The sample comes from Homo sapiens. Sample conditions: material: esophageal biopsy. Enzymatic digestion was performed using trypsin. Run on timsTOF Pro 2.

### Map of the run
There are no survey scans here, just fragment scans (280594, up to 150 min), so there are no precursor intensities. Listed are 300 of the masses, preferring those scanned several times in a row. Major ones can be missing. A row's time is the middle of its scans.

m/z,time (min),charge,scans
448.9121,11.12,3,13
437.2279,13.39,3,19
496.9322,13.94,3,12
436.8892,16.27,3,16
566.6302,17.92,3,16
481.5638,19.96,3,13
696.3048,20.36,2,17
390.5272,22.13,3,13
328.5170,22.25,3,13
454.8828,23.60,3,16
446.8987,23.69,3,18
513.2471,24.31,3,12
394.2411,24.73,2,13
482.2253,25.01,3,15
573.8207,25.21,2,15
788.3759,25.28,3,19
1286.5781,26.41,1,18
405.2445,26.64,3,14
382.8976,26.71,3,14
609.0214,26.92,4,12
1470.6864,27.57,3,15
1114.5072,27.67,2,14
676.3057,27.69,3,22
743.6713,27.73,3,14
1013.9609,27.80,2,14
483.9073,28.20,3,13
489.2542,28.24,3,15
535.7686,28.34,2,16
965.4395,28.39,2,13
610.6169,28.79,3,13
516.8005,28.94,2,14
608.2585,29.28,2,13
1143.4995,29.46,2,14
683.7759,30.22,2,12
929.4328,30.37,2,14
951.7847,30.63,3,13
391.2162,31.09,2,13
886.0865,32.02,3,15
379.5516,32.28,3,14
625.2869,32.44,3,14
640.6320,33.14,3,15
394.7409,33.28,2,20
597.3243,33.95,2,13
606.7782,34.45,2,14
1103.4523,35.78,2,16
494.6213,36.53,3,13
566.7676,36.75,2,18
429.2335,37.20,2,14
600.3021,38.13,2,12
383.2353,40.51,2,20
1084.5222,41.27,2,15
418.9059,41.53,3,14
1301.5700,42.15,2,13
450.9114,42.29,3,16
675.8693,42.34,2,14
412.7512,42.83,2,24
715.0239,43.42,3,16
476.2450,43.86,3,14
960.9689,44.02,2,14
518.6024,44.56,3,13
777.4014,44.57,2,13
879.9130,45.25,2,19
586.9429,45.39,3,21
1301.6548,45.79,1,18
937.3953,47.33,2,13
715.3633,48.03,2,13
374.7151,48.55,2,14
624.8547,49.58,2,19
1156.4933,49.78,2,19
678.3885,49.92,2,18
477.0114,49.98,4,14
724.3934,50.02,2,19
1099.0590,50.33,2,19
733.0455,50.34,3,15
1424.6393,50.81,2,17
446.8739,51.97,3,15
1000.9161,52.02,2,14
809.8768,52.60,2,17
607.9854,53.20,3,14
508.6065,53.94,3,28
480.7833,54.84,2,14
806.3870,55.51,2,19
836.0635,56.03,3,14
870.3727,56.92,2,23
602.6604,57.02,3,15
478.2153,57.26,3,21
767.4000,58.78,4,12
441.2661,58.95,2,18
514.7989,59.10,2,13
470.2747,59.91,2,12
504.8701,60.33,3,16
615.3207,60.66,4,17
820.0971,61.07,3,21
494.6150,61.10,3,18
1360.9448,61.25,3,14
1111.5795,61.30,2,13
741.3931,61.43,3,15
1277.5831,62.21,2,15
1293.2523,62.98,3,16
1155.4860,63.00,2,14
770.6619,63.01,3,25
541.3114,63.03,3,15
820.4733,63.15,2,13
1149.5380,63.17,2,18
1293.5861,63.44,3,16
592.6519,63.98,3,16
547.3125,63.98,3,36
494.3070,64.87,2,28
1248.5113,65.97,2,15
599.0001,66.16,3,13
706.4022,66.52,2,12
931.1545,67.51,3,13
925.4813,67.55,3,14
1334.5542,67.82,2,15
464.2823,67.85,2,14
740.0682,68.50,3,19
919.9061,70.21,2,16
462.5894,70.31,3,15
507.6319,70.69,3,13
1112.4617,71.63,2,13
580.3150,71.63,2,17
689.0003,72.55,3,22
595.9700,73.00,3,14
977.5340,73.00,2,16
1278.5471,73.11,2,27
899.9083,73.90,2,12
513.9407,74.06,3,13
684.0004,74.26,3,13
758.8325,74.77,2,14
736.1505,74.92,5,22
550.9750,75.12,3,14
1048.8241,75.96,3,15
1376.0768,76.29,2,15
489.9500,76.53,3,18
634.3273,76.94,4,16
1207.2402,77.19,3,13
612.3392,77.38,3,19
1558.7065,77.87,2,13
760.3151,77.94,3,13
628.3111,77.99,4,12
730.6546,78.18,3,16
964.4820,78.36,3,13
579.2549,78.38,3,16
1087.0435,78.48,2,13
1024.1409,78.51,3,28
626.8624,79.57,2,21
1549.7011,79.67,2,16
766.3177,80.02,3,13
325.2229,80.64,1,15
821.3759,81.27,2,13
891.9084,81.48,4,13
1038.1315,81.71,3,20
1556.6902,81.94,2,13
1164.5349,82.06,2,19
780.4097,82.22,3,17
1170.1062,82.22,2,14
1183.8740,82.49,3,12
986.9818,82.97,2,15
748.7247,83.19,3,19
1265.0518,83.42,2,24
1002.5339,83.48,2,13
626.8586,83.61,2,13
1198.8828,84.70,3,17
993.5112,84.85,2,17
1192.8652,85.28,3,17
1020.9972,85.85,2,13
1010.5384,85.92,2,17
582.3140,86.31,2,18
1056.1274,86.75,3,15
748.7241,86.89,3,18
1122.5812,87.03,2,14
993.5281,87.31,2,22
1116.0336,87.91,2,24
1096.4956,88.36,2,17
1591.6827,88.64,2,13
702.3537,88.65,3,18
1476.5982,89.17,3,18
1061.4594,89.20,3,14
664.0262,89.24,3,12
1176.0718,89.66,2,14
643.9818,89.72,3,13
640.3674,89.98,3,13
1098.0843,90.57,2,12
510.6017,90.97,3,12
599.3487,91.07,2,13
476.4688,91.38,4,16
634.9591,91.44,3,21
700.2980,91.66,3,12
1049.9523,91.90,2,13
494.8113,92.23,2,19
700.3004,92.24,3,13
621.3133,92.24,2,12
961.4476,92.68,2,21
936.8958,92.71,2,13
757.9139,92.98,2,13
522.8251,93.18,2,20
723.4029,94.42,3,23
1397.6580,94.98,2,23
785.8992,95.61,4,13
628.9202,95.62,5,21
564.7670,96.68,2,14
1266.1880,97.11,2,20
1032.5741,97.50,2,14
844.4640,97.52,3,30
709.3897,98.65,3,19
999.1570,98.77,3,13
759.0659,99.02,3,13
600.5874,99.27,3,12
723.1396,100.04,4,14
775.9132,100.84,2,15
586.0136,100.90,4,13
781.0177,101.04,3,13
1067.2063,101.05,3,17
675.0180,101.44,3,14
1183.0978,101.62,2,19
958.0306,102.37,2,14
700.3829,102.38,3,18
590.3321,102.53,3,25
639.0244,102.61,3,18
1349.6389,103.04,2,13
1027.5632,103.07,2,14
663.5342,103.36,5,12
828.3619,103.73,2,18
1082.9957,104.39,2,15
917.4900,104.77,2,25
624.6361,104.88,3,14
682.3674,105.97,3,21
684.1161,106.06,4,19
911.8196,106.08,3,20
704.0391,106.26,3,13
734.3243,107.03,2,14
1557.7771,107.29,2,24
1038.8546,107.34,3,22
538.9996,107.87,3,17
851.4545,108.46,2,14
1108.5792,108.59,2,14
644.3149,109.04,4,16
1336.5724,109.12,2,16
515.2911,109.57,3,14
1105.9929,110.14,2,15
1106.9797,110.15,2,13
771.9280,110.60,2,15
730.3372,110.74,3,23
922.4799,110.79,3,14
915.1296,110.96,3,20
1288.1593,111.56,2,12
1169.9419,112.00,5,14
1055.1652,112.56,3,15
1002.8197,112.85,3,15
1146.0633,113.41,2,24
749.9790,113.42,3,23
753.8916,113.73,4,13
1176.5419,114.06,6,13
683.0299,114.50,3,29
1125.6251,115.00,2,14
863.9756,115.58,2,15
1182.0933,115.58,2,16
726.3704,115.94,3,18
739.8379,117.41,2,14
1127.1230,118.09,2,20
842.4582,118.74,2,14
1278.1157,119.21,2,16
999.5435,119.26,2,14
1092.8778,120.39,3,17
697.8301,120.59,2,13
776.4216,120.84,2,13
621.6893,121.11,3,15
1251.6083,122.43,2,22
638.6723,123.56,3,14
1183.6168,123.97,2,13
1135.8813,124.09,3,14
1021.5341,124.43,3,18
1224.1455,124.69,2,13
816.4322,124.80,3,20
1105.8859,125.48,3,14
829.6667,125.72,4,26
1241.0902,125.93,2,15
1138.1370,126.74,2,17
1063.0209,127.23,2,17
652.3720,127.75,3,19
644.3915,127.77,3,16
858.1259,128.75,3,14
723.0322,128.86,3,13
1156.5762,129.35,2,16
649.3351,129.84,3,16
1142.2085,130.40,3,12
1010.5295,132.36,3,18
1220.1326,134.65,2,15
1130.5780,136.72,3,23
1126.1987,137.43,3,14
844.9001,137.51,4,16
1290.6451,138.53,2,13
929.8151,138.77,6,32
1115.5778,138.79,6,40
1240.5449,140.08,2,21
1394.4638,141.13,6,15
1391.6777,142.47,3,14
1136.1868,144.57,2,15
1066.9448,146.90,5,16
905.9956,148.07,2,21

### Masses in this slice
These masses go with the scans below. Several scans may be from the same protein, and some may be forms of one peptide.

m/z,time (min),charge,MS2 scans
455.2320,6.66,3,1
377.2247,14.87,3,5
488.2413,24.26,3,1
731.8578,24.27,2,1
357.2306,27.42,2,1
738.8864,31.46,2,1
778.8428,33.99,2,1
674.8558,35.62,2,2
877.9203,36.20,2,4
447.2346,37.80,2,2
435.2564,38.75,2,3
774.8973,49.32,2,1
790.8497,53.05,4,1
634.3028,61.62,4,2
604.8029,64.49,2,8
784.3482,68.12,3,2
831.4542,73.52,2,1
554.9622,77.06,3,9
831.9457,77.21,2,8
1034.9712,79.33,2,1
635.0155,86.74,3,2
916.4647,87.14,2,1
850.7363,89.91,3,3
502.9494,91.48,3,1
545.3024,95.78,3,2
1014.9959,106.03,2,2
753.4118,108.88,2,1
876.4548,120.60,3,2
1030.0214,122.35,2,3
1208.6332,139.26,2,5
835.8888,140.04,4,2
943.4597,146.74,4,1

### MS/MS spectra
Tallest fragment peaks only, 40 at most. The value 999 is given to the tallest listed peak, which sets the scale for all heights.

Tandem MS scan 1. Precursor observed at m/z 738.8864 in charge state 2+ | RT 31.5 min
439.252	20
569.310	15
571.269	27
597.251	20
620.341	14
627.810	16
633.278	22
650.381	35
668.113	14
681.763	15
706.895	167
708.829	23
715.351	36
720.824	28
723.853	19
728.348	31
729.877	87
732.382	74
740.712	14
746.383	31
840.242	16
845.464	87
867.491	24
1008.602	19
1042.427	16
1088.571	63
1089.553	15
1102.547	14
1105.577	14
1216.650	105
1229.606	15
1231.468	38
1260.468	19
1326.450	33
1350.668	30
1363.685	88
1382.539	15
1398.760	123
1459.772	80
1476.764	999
Interpreted peaks:
732.382,y6
845.464,y7
1088.571,y9
1216.650,y10
1363.685,y11
1229.606,b10
715.351,y6-NH3
728.348,b6-NH3
729.877,precursor-H2O^2
1476.764,precursor
Ranking: {"IM[Oxidation]KNEIQDLQTK": 0.99}
Protein: Guanylate-binding protein 1 (GBP1, P32455)

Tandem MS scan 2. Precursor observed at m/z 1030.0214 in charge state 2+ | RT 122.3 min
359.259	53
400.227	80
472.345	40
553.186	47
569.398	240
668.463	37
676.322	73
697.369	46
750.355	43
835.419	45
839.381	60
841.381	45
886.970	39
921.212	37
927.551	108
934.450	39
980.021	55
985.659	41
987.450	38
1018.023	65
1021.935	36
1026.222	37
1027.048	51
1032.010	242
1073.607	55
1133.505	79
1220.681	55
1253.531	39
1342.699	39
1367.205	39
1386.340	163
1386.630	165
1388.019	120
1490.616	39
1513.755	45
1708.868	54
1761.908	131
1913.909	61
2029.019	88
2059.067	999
Interpreted peaks:
359.259,y3
472.345,y4
569.398,y5
668.463,y6
1073.607,y9
1220.681,y10
400.227,b4
676.322,b6
839.381,b7
1133.505,b9
1490.616,b12
Ranking: {"ANITFEYM[Oxidation]FEEVPIVIK": 0.99}
Protein: Eukaryotic translation initiation factor 3 subunit H (EIF3H, O15372)

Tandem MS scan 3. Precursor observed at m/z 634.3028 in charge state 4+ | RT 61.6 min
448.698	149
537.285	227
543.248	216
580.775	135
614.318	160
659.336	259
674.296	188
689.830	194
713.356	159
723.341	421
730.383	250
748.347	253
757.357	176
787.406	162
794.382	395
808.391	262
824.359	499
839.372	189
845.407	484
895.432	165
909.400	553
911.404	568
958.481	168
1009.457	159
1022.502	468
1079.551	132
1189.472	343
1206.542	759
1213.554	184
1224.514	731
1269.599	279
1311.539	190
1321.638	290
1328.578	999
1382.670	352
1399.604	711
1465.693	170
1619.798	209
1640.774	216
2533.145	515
Interpreted peaks:
537.285,y4
723.341,y6
794.382,y7
909.400,y8
1022.502,y9
1321.638,y12
689.830,y13^2
808.391,b8
895.432,b9
1009.457,b10
1213.554,b12
1328.578,b13
1399.604,b14
730.383,y7-CH4SO
845.407,y8-CH4SO
1311.539,b13-NH3
748.347,b15-NH3^2
Ranking: {"HGKELGGESNFGDALLDAGESM[Oxidation]KR": 0.99}
Protein: Endophilin-A2 (SH3GL1, Q99961)

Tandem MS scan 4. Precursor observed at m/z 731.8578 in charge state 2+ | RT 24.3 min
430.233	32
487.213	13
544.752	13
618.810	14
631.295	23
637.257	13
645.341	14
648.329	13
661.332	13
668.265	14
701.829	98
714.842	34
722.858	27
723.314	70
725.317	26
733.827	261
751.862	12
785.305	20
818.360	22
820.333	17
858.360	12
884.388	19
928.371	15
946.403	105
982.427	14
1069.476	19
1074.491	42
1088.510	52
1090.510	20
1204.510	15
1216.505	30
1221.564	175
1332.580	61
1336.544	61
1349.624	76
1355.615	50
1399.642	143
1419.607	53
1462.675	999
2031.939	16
Interpreted peaks:
430.233,y4
946.403,y9
1074.491,y10
1221.564,y11
1349.624,y12
1090.510,b10
722.858,precursor-H2O^2
Ranking: {"IQFKQDDGTGPEK": 0.99}
Protein: Far upstream element-binding protein 2 (KHSRP, Q92945)

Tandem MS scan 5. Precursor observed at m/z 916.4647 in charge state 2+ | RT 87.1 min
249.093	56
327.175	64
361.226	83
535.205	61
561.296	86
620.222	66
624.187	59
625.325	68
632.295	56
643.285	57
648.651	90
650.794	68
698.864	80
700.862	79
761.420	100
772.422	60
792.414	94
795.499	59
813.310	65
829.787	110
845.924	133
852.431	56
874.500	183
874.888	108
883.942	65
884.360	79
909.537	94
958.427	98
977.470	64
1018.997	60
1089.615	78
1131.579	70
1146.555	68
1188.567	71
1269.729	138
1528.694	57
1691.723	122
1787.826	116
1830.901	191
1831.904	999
Interpreted peaks:
361.226,y3
561.296,y5
761.420,y7
874.500,y8
1269.729,y12
792.414,y15^2
249.093,b2
958.427,b9
Ranking: {"TM[Oxidation]QGEGPQLLLSEAVSR": 0.90}
Protein: Large proline-rich protein BAG6 (BAG6, P46379)

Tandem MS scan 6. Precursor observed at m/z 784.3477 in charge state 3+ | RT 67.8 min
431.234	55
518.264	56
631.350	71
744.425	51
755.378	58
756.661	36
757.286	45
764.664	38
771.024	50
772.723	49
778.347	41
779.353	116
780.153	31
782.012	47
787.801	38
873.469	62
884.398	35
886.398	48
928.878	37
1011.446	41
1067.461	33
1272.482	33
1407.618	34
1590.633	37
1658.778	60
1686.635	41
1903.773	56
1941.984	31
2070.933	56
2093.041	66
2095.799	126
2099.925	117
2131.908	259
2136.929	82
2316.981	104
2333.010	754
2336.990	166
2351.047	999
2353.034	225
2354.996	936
Interpreted peaks:
431.234,y4
518.264,y5
631.350,y6
744.425,y7
873.469,y8
755.378,y13^2
886.398,y15^2
1011.446,y17^2
1903.773,b16-NH3
778.347,precursor-H2O^3
Ranking: {"QSNSYDM[Oxidation]FM[Oxidation]RGEEILSGAQR": 0.90}
Protein: Aspartate--tRNA ligase, cytoplasmic (DARS1, P14868)

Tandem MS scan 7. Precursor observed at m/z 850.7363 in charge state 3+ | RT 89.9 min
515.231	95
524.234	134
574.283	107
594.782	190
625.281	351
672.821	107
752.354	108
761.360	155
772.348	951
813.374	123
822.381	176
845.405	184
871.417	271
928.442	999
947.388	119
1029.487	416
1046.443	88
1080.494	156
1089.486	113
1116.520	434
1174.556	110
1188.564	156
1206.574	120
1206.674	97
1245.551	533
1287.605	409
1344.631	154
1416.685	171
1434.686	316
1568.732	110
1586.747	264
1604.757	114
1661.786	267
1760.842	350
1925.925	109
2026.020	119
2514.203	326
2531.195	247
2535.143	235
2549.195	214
Interpreted peaks:
524.234,y4
625.281,y5
772.348,y6
871.417,y7
928.442,y8
1029.487,y9
1116.520,y10
1245.551,y11
1344.631,y12
672.821,y12^2
1206.574,b11
1434.686,b13
761.360,b14^2
1925.925,b18
1089.486,b10-H2O
1188.564,b11-H2O
594.782,b11-H2O^2
1416.685,b13-H2O
752.354,b14-H2O^2
1604.757,b15-H2O
1661.786,b16-H2O
1760.842,b17-H2O
Ranking: {"IKW[Oxidation]GDAGAEYVVESTGVFTTM[Oxidation]EK": 0.30, "other": 0.70}
Protein: Glyceraldehyde-3-phosphate dehydrogenase (GAPDH, P04406), if the peptide is right

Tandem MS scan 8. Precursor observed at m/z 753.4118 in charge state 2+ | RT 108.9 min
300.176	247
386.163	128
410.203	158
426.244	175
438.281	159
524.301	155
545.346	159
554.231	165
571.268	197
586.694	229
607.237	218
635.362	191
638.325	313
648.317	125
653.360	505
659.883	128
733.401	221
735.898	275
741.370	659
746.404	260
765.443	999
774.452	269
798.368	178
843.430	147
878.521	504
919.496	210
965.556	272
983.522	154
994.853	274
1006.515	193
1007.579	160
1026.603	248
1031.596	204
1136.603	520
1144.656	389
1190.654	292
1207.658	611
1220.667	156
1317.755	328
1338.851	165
Interpreted peaks:
524.301,y4
765.443,y6
878.521,y7
1007.579,y8
1136.603,y9
1207.658,y10
741.370,b7
Ranking: {"GIQAEEILQTYLK": 0.99}
Protein: Guanylate-binding protein 1 (GBP1, P32455) (or a close relative)

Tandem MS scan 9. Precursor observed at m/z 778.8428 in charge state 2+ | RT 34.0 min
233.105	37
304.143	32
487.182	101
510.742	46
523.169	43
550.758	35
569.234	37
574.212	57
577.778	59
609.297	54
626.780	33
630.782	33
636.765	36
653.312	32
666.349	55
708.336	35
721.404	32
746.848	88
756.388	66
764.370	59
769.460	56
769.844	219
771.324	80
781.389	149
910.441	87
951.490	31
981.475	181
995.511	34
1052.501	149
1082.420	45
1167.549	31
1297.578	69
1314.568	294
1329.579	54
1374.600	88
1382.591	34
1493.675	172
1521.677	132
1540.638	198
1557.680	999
Interpreted peaks:
666.349,y5
781.389,y6
910.441,y7
981.475,y8
1052.501,y9
1167.549,y10
1314.568,y11
1382.591,b12
764.370,y6-NH3
487.182,b4-H2O
769.844,precursor-H2O^2
Ranking: {"EIM[Oxidation]DAAEDYAKER": 0.99}
Protein: Aspartate--tRNA ligase, cytoplasmic (DARS1, P14868)

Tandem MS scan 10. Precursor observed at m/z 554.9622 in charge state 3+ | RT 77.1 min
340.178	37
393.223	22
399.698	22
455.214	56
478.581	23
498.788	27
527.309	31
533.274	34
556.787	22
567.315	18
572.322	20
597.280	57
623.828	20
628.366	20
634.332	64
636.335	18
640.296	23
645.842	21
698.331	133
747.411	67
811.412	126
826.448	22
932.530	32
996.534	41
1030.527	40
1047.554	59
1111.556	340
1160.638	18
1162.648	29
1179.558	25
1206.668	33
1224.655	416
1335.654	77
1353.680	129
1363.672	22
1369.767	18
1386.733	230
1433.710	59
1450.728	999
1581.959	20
Interpreted peaks:
393.223,y3
597.280,y5
698.331,y6
811.412,y7
996.534,y9
1111.556,y10
1224.655,y11
1353.680,y12
1450.728,y13
634.332,y6-CH4SO
747.411,y7-CH4SO
932.530,y9-CH4SO
1047.554,y10-CH4SO
1160.638,y11-CH4SO
1335.654,y12-H2O
1386.733,y13-CH4SO
1433.710,y13-NH3
1206.668,b12-CH4SO
455.214,PELN[Deamidated] internal
Ranking: {"VIPELN[Deamidated]GKLTGM[Oxidation]AFR": 0.98}
Protein: Glyceraldehyde-3-phosphate dehydrogenase (GAPDH, P04406)

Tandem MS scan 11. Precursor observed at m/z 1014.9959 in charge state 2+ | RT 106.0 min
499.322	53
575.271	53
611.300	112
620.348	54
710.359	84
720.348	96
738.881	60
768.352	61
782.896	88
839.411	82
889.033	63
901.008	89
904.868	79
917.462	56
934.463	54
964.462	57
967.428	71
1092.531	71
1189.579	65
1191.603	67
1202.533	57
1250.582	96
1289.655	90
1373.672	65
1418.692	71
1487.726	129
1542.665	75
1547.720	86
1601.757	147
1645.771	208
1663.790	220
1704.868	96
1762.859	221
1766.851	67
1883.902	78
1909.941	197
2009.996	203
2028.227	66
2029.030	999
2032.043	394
Interpreted peaks:
611.300,y6
839.411,y8
1289.655,b12
1418.692,b13
1663.790,b16
1762.859,b17
1909.941,b18
710.359,b7-H2O
1487.726,b14-H2O
1645.771,b16-H2O
Ranking: {"IKWGDAGAEYVVESTGVFT": 0.90}
Protein: Glyceraldehyde-3-phosphate dehydrogenase (GAPDH, P04406)

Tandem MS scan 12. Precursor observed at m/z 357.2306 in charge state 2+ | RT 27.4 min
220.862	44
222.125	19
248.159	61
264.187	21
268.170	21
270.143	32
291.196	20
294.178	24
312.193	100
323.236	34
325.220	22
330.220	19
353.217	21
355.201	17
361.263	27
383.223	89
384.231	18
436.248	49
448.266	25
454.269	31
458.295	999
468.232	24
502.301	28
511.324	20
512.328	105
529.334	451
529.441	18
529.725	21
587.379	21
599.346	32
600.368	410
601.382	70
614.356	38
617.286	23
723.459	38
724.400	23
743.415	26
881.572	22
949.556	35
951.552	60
Interpreted peaks:
248.159,y2
458.295,y4
529.334,y5
600.368,y6
353.217,b4
511.324,y5-H2O
325.220,a4
294.178,PLT-H2O internal
312.193,PLT internal
Ranking: {"IAAPLTK": 0.98}
Protein: Flotillin-2 (FLOT2, Q14254) (or a close relative)

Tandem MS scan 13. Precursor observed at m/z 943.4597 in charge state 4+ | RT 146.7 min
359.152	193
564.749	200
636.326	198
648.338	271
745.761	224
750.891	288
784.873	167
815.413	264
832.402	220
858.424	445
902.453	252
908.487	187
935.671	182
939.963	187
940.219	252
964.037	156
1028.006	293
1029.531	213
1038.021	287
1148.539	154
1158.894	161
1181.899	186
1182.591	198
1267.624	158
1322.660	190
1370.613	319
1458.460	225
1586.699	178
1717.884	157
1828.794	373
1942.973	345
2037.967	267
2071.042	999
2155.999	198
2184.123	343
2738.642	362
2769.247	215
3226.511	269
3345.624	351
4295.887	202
Interpreted peaks:
902.453,y7
750.891,y13^2
858.424,y15^2
1942.973,y17
648.338,y17^3
564.749,b10^2
1370.613,b12
1586.699,b14
1828.794,b16
1028.006,y18-NH3^2
2037.967,b18-H2O
Ranking: {"EVAETSM[Oxidation]HNLLETDIEQVSQLSALVDAQLDYHR": 0.60, "other": 0.40}
Protein: Endophilin-A2 (SH3GL1, Q99961), if the peptide is right

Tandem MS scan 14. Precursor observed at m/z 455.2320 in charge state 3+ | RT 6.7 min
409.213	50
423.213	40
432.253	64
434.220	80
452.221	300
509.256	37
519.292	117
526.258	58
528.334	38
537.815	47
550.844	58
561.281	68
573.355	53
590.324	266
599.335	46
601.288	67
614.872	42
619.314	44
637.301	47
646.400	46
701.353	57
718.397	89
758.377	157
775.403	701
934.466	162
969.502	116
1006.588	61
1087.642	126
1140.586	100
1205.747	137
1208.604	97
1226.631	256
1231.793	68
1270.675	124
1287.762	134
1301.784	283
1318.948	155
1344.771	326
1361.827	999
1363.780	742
Interpreted peaks:
432.253,y4
519.292,y5
590.324,y6
718.397,y7
775.403,y8
969.502,y10
1226.631,y13
452.221,b5
701.353,y7-NH3
758.377,y8-NH3
1208.604,y13-H2O
434.220,b5-H2O
Ranking: {"HSGIGHGQASSAVR": 0.99}
Protein: Filaggrin (FLG, P20930), a common contaminant

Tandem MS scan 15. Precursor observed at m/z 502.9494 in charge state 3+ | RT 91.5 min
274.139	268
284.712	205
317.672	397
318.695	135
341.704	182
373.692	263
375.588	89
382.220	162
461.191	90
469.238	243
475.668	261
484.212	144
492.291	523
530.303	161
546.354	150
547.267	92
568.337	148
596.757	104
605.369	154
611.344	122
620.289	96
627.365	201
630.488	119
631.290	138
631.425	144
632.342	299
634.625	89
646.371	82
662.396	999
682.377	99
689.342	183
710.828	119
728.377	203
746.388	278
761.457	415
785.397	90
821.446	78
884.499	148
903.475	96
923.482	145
Interpreted peaks:
492.291,y4
605.369,y5
662.396,y6
761.457,y7
746.388,b6
373.692,b6^2
728.377,b6-H2O
Ranking: {"LREM[Oxidation]LSVGLGFLR": 0.90}
Protein: Protein LYRIC (MTDH, Q86UE4)

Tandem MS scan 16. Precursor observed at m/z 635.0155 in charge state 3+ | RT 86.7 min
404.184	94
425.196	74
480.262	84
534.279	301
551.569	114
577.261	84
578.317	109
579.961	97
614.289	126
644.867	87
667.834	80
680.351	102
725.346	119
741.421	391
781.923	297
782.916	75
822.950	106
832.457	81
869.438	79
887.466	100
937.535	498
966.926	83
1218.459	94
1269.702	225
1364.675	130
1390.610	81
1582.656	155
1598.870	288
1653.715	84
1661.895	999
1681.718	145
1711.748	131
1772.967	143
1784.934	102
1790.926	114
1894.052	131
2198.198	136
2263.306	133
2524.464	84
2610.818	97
Interpreted peaks:
741.421,y7
937.535,y9
781.923,y14^2
1661.895,y15
534.279,y10-NH3^2
822.950,y15-NH3^2
1772.967,y16-NH3
Ranking: {"LQVVLEHM[Oxidation]PVGPDAILR": 0.90}
Protein: Large proline-rich protein BAG6 (BAG6, P46379)

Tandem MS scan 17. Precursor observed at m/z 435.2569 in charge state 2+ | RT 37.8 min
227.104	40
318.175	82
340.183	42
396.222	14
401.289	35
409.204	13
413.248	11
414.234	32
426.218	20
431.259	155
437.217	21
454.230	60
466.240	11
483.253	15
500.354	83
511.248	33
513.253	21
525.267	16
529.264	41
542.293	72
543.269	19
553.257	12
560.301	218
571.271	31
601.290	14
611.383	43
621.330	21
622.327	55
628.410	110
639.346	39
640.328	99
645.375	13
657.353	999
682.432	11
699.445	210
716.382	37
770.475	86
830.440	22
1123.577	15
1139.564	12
Interpreted peaks:
318.175,y3
431.259,y4
560.301,y5
657.353,y6
413.248,y4-H2O
414.234,y4-NH3
542.293,y5-H2O
543.269,y5-NH3
639.346,y6-H2O
640.328,y6-NH3
227.104,PE internal
454.230,PELN internal
511.248,PELNG internal
Ranking: {"VIPELNGK": 0.99}
Protein: Glyceraldehyde-3-phosphate dehydrogenase (GAPDH, P04406)

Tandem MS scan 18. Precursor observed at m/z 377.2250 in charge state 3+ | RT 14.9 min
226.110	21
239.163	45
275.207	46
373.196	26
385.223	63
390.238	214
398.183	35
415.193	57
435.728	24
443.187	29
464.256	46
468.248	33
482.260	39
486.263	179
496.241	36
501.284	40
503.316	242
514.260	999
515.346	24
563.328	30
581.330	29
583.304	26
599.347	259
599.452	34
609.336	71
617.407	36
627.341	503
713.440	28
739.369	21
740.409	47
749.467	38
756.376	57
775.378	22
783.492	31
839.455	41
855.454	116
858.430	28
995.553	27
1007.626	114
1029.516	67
Interpreted peaks:
275.207,y2
390.238,y3
503.316,y4
385.223,b3
514.260,b4
627.341,b5
855.454,b7
609.336,b5-H2O
486.263,a4
599.347,a5
415.193,REE internal
Ranking: {"VREELIDKK": 0.98}
Protein: Isoleucine--tRNA ligase, cytoplasmic (IARS1, P41252)

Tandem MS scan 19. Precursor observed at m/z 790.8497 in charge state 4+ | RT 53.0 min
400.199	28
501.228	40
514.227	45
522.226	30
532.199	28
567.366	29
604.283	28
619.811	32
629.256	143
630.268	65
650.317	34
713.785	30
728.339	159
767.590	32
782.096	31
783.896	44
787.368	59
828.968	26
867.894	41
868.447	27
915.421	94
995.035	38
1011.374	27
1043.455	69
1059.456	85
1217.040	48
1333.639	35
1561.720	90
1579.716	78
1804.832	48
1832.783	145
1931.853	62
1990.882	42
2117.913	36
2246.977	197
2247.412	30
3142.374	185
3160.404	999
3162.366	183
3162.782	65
Interpreted peaks:
650.317,y6
787.368,y7
1931.853,y18
2117.913,y20
1059.456,y20^2
915.421,b8
1043.455,b9
522.226,b9^2
3160.404,precursor
Ranking: {"GRQGSHYEQSVDRSGHSGSHHSHTTSQ[Deamidated]GR": 0.50, "other": 0.50}
Protein: Filaggrin (FLG, P20930), a common contaminant, if the peptide is right

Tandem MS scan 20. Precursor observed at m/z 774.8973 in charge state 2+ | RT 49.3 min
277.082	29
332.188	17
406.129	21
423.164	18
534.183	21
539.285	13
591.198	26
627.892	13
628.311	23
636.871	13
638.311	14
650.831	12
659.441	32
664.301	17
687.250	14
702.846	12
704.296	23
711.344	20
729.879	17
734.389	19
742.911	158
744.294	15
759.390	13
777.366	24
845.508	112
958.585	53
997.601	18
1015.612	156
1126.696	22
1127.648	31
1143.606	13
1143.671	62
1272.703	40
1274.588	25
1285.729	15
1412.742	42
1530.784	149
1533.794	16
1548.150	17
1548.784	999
Interpreted peaks:
659.441,y6
845.508,y8
958.585,y9
1015.612,y10
1143.671,y11
1272.703,y12
636.871,y12^2
277.082,b2
406.129,b3
534.183,b4
591.198,b5
704.296,b6
1274.588,b12
997.601,y10-H2O
1548.784,precursor
Ranking: {"M[Oxidation]EEQGLADASLLKK": 0.99}
Protein: Ataxin-10 (ATXN10, Q9UBB4)

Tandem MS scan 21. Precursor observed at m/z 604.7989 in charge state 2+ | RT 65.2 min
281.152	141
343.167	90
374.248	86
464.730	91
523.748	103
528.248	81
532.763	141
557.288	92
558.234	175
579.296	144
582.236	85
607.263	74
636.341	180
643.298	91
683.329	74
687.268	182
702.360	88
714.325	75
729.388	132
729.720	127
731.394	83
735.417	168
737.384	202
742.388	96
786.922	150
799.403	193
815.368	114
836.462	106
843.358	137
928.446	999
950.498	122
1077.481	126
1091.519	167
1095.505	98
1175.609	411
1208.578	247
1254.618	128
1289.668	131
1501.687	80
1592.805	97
Interpreted peaks:
281.152,y2
1095.505,y10
799.403,b8
928.446,b9
464.730,b9^2
1091.519,b10
1077.481,y10-H2O
Ranking: {"IKWGDAGAEYV": 0.65, "other": 0.35}
Protein: Glyceraldehyde-3-phosphate dehydrogenase (GAPDH, P04406), if the peptide is right

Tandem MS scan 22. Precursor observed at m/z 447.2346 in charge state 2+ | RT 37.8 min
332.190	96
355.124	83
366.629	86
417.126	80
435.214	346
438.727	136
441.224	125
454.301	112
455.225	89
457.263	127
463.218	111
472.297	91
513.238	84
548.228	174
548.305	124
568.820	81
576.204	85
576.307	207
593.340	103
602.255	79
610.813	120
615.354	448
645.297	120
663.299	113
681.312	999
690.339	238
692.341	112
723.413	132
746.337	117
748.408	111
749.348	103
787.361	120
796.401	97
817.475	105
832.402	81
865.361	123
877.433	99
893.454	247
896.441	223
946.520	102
Interpreted peaks:
681.312,y6
463.218,b4
576.307,b5
690.339,b6
663.299,y6-H2O
548.305,a5
438.727,precursor-NH3^2
Ranking: {"VIPELNGK and an aluminium ion in place of three protons (+23.958 Da), position not fixed by the fragments": 0.90}
Protein: Glyceraldehyde-3-phosphate dehydrogenase (GAPDH, P04406)

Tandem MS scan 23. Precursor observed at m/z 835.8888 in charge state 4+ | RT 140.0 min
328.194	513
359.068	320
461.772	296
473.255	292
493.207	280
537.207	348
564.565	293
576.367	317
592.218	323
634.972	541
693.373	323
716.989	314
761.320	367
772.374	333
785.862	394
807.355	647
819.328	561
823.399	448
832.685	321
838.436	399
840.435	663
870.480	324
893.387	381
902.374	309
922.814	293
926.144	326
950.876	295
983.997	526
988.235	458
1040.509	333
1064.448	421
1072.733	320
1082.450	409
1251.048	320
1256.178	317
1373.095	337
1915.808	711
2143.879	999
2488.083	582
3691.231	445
Interpreted peaks:
807.355,y7
1915.808,y15
2143.879,y17
1251.048,y20^2
840.435,b8
823.399,b8-NH3
Ranking: {"VDIVAINDPFIDLNYM[Oxidation]VYM[Oxidation]FQYDSTHGK": 0.60, "other": 0.40}
Protein: Glyceraldehyde-3-phosphate dehydrogenase (GAPDH, P04406), if the peptide is right

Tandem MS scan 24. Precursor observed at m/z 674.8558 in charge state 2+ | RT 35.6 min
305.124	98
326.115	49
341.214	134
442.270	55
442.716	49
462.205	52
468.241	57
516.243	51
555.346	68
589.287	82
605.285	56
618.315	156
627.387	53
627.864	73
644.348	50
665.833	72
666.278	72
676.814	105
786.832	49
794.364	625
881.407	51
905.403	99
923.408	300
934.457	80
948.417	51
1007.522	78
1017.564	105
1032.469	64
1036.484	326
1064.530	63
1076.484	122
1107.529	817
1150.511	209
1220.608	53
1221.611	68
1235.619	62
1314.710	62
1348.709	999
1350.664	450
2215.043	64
Interpreted peaks:
468.241,y4
794.364,y7
923.408,y8
462.205,y8^2
1036.484,y9
1107.529,y10
1235.619,y11
618.315,y11^2
555.346,b5
905.403,y8-H2O
1348.709,precursor
Ranking: {"LKAIEPNDYTGK": 0.99}
Protein: Gamma-glutamylcyclotransferase (GGCT, O75223)

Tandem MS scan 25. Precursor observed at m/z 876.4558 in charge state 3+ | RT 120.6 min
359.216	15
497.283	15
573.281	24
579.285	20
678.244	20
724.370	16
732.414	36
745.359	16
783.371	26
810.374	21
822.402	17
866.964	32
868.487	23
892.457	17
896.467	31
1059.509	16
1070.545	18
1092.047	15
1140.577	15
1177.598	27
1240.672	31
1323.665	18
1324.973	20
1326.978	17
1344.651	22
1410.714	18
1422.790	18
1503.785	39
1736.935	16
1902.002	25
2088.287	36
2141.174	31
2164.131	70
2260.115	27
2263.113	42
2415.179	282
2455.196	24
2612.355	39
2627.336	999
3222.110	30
Interpreted peaks:
732.414,y7
1503.785,y14
1902.002,y18
2415.179,y22
579.285,b5
783.371,b7
896.467,b8
822.402,b15^2
2260.115,y21-H2O
2627.336,precursor
Ranking: {"VIHDNFGIVEGLM[Oxidation]TTVH[Oxidation]AITATQK": 0.35, "other": 0.65}
Protein: Glyceraldehyde-3-phosphate dehydrogenase (GAPDH, P04406), if the peptide is right

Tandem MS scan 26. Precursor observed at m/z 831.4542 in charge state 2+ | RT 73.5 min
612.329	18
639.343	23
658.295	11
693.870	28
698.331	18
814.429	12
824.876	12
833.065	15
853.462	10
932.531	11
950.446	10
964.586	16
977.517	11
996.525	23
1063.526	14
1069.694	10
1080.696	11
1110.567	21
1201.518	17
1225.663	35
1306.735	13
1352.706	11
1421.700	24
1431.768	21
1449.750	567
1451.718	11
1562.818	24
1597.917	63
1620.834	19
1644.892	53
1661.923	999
Relative to scan 10, this peptide measures about 0.97 Da lighter. The peaks in common include that scan's y6 and y9. Moved by the same mass: that scan's y10 to 1110.567, y12 to 1352.706, y13 to 1449.750.
Interpreted peaks:
698.331,y6
996.525,y9
1110.567,y10
612.329,y11^2
1352.706,y12
1449.750,y13
1562.818,y14
964.586,b9
932.531,y9-CH4SO
1431.768,y13-H2O
639.343,PELNGK internal
Ranking: {"VIPELNGKLTGM[Oxidation]AFR": 0.99}
Protein: Glyceraldehyde-3-phosphate dehydrogenase (GAPDH, P04406)

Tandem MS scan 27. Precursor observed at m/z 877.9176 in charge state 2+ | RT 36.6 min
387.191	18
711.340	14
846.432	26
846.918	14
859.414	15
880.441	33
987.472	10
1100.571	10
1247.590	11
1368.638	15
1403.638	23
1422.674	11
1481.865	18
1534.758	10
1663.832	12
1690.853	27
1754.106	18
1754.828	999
Interpreted peaks:
387.191,y3
859.414,y7
987.472,y8
1100.571,y9
1247.590,y10
711.340,y12^2
1534.758,y13
1368.638,b12
1403.638,y12-H2O
1754.828,precursor
Ranking: {"YGISSM[Oxidation]IQSQEKPDR": 0.90}
Protein: Aspartate--tRNA ligase, cytoplasmic (DARS1, P14868)

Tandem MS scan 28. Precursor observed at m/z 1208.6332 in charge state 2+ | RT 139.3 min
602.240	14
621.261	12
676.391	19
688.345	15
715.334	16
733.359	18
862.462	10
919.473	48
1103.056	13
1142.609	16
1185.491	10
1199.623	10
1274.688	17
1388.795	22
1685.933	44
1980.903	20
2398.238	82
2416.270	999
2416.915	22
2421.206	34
Interpreted peaks:
676.391,y6
862.462,y8
919.473,y9
1274.688,y12
1142.609,b10
602.240,b5-NH3
715.334,b6-NH3
1199.623,precursor-H2O^2
2416.270,precursor
Ranking: {"QLTEM[Oxidation]LPSILNQLGADSLTSLR": 0.60, "other": 0.40}
Protein: Transcription factor BTF3 (BTF3, P20290), if the peptide is right

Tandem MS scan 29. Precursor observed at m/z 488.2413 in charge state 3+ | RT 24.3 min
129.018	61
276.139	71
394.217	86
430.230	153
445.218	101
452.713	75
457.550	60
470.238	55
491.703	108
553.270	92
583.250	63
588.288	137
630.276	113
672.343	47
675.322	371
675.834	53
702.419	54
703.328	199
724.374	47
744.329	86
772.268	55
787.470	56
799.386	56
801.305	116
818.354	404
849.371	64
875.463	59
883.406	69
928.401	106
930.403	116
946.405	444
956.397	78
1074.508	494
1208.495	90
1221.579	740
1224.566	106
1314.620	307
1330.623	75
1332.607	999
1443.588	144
The same neutral mass as scan 4, in a different charge state and at about the same time. The peaks in common include scan 4's y4, y9, y10 and y11.
Interpreted peaks:
430.230,y4
703.328,y7
818.354,y8
946.405,y9
1074.508,y10
1221.579,y11
675.322,y12^2
928.401,y9-H2O
1332.607,y12-NH3
Ranking: {"IQFKQDDGTGPEK": 0.99}
Protein: Far upstream element-binding protein 2 (KHSRP, Q92945)

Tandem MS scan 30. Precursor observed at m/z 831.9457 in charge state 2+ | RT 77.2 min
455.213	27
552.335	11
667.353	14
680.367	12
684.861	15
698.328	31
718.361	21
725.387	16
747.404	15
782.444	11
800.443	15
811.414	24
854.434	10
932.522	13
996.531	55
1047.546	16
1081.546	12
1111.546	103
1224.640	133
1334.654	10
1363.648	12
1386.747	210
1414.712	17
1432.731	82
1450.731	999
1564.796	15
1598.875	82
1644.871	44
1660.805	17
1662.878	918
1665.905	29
Same neutral mass as scan 10, at another charge and at about the same time. Shared peaks include scan 10's y6, y7, y9, y10, y11 and y13.
Interpreted peaks:
698.328,y6
811.414,y7
996.531,y9
1111.546,y10
1224.640,y11
1450.731,y13
552.335,b5
667.353,b6
1432.731,y13-H2O
1662.878,precursor
455.213,PELN[Deamidated] internal
Ranking: {"VIPELN[Deamidated]GKLTGM[Oxidation]AFR": 0.90}
Protein: Glyceraldehyde-3-phosphate dehydrogenase (GAPDH, P04406)

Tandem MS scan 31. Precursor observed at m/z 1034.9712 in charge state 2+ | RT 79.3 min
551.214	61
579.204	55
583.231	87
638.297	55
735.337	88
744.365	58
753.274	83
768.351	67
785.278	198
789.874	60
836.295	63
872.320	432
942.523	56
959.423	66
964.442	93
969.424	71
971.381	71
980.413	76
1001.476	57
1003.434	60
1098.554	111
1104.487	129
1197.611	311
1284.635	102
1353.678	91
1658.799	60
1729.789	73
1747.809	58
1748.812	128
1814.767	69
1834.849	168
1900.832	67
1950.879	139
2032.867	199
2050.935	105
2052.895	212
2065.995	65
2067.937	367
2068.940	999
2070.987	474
Interpreted peaks:
583.231,y5
785.278,y7
872.320,y8
971.381,y9
1098.554,b10
1197.611,b11
1284.635,b12
1747.809,b16
1834.849,b17
1353.678,b13-H2O
735.337,b14-NH3^2
1729.789,b16-H2O
Ranking: {"GILGYTEHQVVSSDFNSDT": 0.90}
Protein: Glyceraldehyde-3-phosphate dehydrogenase (GAPDH, P04406)

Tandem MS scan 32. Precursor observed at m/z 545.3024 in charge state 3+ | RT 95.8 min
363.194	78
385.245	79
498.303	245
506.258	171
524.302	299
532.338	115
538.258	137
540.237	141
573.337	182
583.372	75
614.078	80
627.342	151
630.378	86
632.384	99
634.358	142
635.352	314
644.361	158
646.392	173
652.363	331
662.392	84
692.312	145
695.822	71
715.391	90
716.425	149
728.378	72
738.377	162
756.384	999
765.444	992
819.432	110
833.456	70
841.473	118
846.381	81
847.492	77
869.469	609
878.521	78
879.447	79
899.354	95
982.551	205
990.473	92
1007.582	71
Relative to scan 8, the neutral mass is about 128.08 Da heavier. Shared peaks include scan 8's y4, y6, y7 and y8.
Interpreted peaks:
524.302,y4
652.363,y5
765.444,y6
878.521,y7
1007.582,y8
498.303,b5
627.342,b6
756.384,b7
869.469,b8
982.551,b9
634.358,y5-H2O
738.377,b7-H2O
841.473,a8
506.258,LQTY internal
Ranking: {"KGIQAEEILQTYLK": 0.90}
Protein: Guanylate-binding protein 1 (GBP1, P32455) (or a close relative)

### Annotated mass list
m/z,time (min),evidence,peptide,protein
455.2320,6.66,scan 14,HSGIGHGQASSAVR,"FLG, a contaminant"
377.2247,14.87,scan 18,VREELIDKK,IARS1
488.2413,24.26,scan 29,IQFKQDDGTGPEK,KHSRP
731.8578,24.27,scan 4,IQFKQDDGTGPEK,KHSRP
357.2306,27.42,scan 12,IAAPLTK,FLOT2 (or a close relative)
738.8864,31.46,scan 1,IM[Oxidation]KNEIQDLQTK,GBP1
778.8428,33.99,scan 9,EIM[Oxidation]DAAEDYAKER,DARS1
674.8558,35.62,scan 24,LKAIEPNDYTGK,GGCT
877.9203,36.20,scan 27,YGISSM[Oxidation]IQSQEKPDR,DARS1
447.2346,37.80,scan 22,VIPELNGK with an aluminium ion in place of three protons (+23.958 Da) (unlocalised),GAPDH
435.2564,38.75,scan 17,VIPELNGK,GAPDH
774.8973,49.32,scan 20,M[Oxidation]EEQGLADASLLKK,ATXN10
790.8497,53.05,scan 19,GRQGSHYEQSVDRSGHSGSHHSHTTSQ[Deamidated]GR (uncertain),"FLG, a contaminant, if the peptide is right"
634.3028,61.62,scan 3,HGKELGGESNFGDALLDAGESM[Oxidation]KR,SH3GL1
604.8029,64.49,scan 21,IKWGDAGAEYV (uncertain),"GAPDH, if the peptide is right"
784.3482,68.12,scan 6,QSNSYDM[Oxidation]FM[Oxidation]RGEEILSGAQR,DARS1
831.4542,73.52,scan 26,VIPELNGKLTGM[Oxidation]AFR,GAPDH
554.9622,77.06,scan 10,VIPELN[Deamidated]GKLTGM[Oxidation]AFR,GAPDH
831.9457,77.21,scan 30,VIPELN[Deamidated]GKLTGM[Oxidation]AFR,GAPDH
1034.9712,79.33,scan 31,GILGYTEHQVVSSDFNSDT,GAPDH
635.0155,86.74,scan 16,LQVVLEHM[Oxidation]PVGPDAILR,BAG6
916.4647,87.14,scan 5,TM[Oxidation]QGEGPQLLLSEAVSR,BAG6
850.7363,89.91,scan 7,IKW[Oxidation]GDAGAEYVVESTGVFTTM[Oxidation]EK (only a guess),"GAPDH, if the peptide is right"
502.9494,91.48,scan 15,LREM[Oxidation]LSVGLGFLR,MTDH
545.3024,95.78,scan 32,KGIQAEEILQTYLK,GBP1 (or a close relative)
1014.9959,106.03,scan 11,IKWGDAGAEYVVESTGVFT,GAPDH
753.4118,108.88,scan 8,GIQAEEILQTYLK,GBP1 (or a close relative)
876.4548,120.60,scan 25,VIHDNFGIVEGLM[Oxidation]TTVH[Oxidation]AITATQK (only a guess),"GAPDH, if the peptide is right"
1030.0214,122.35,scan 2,ANITFEYM[Oxidation]FEEVPIVIK,EIF3H
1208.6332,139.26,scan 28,QLTEM[Oxidation]LPSILNQLGADSLTSLR (uncertain),"BTF3, if the peptide is right"
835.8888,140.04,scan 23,VDIVAINDPFIDLNYM[Oxidation]VYM[Oxidation]FQYDSTHGK (uncertain),"GAPDH, if the peptide is right"
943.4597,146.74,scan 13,EVAETSM[Oxidation]HNLLETDIEQVSQLSALVDAQLDYHR (uncertain),"SH3GL1, if the peptide is right"

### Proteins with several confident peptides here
- Scans 1, 8 and 32: 3 peptides of Guanylate-binding protein 1 (GBP1, P32455). These scans cover residues 453-466 and 571-582 of its 592 residues. 2 of the peptides could also come from a close relative.
- Scans 5 and 16: 2 peptides of Large proline-rich protein BAG6 (BAG6, P46379). These scans cover residues 922-938 and 1053-1069 of its 1132 residues.
- Scans 6, 9 and 27: 3 peptides of Aspartate--tRNA ligase, cytoplasmic (DARS1, P14868). These scans cover residues 16-43 and 412-431 of its 501 residues.
- Scans 10, 11, 17, 22, 26, 30 and 31: 4 peptides of Glyceraldehyde-3-phosphate dehydrogenase (GAPDH, P04406). These scans cover residues 85-103, 220-234 and 272-290 of its 335 residues. Scans 7, 21, 23 and 25 may belong here too.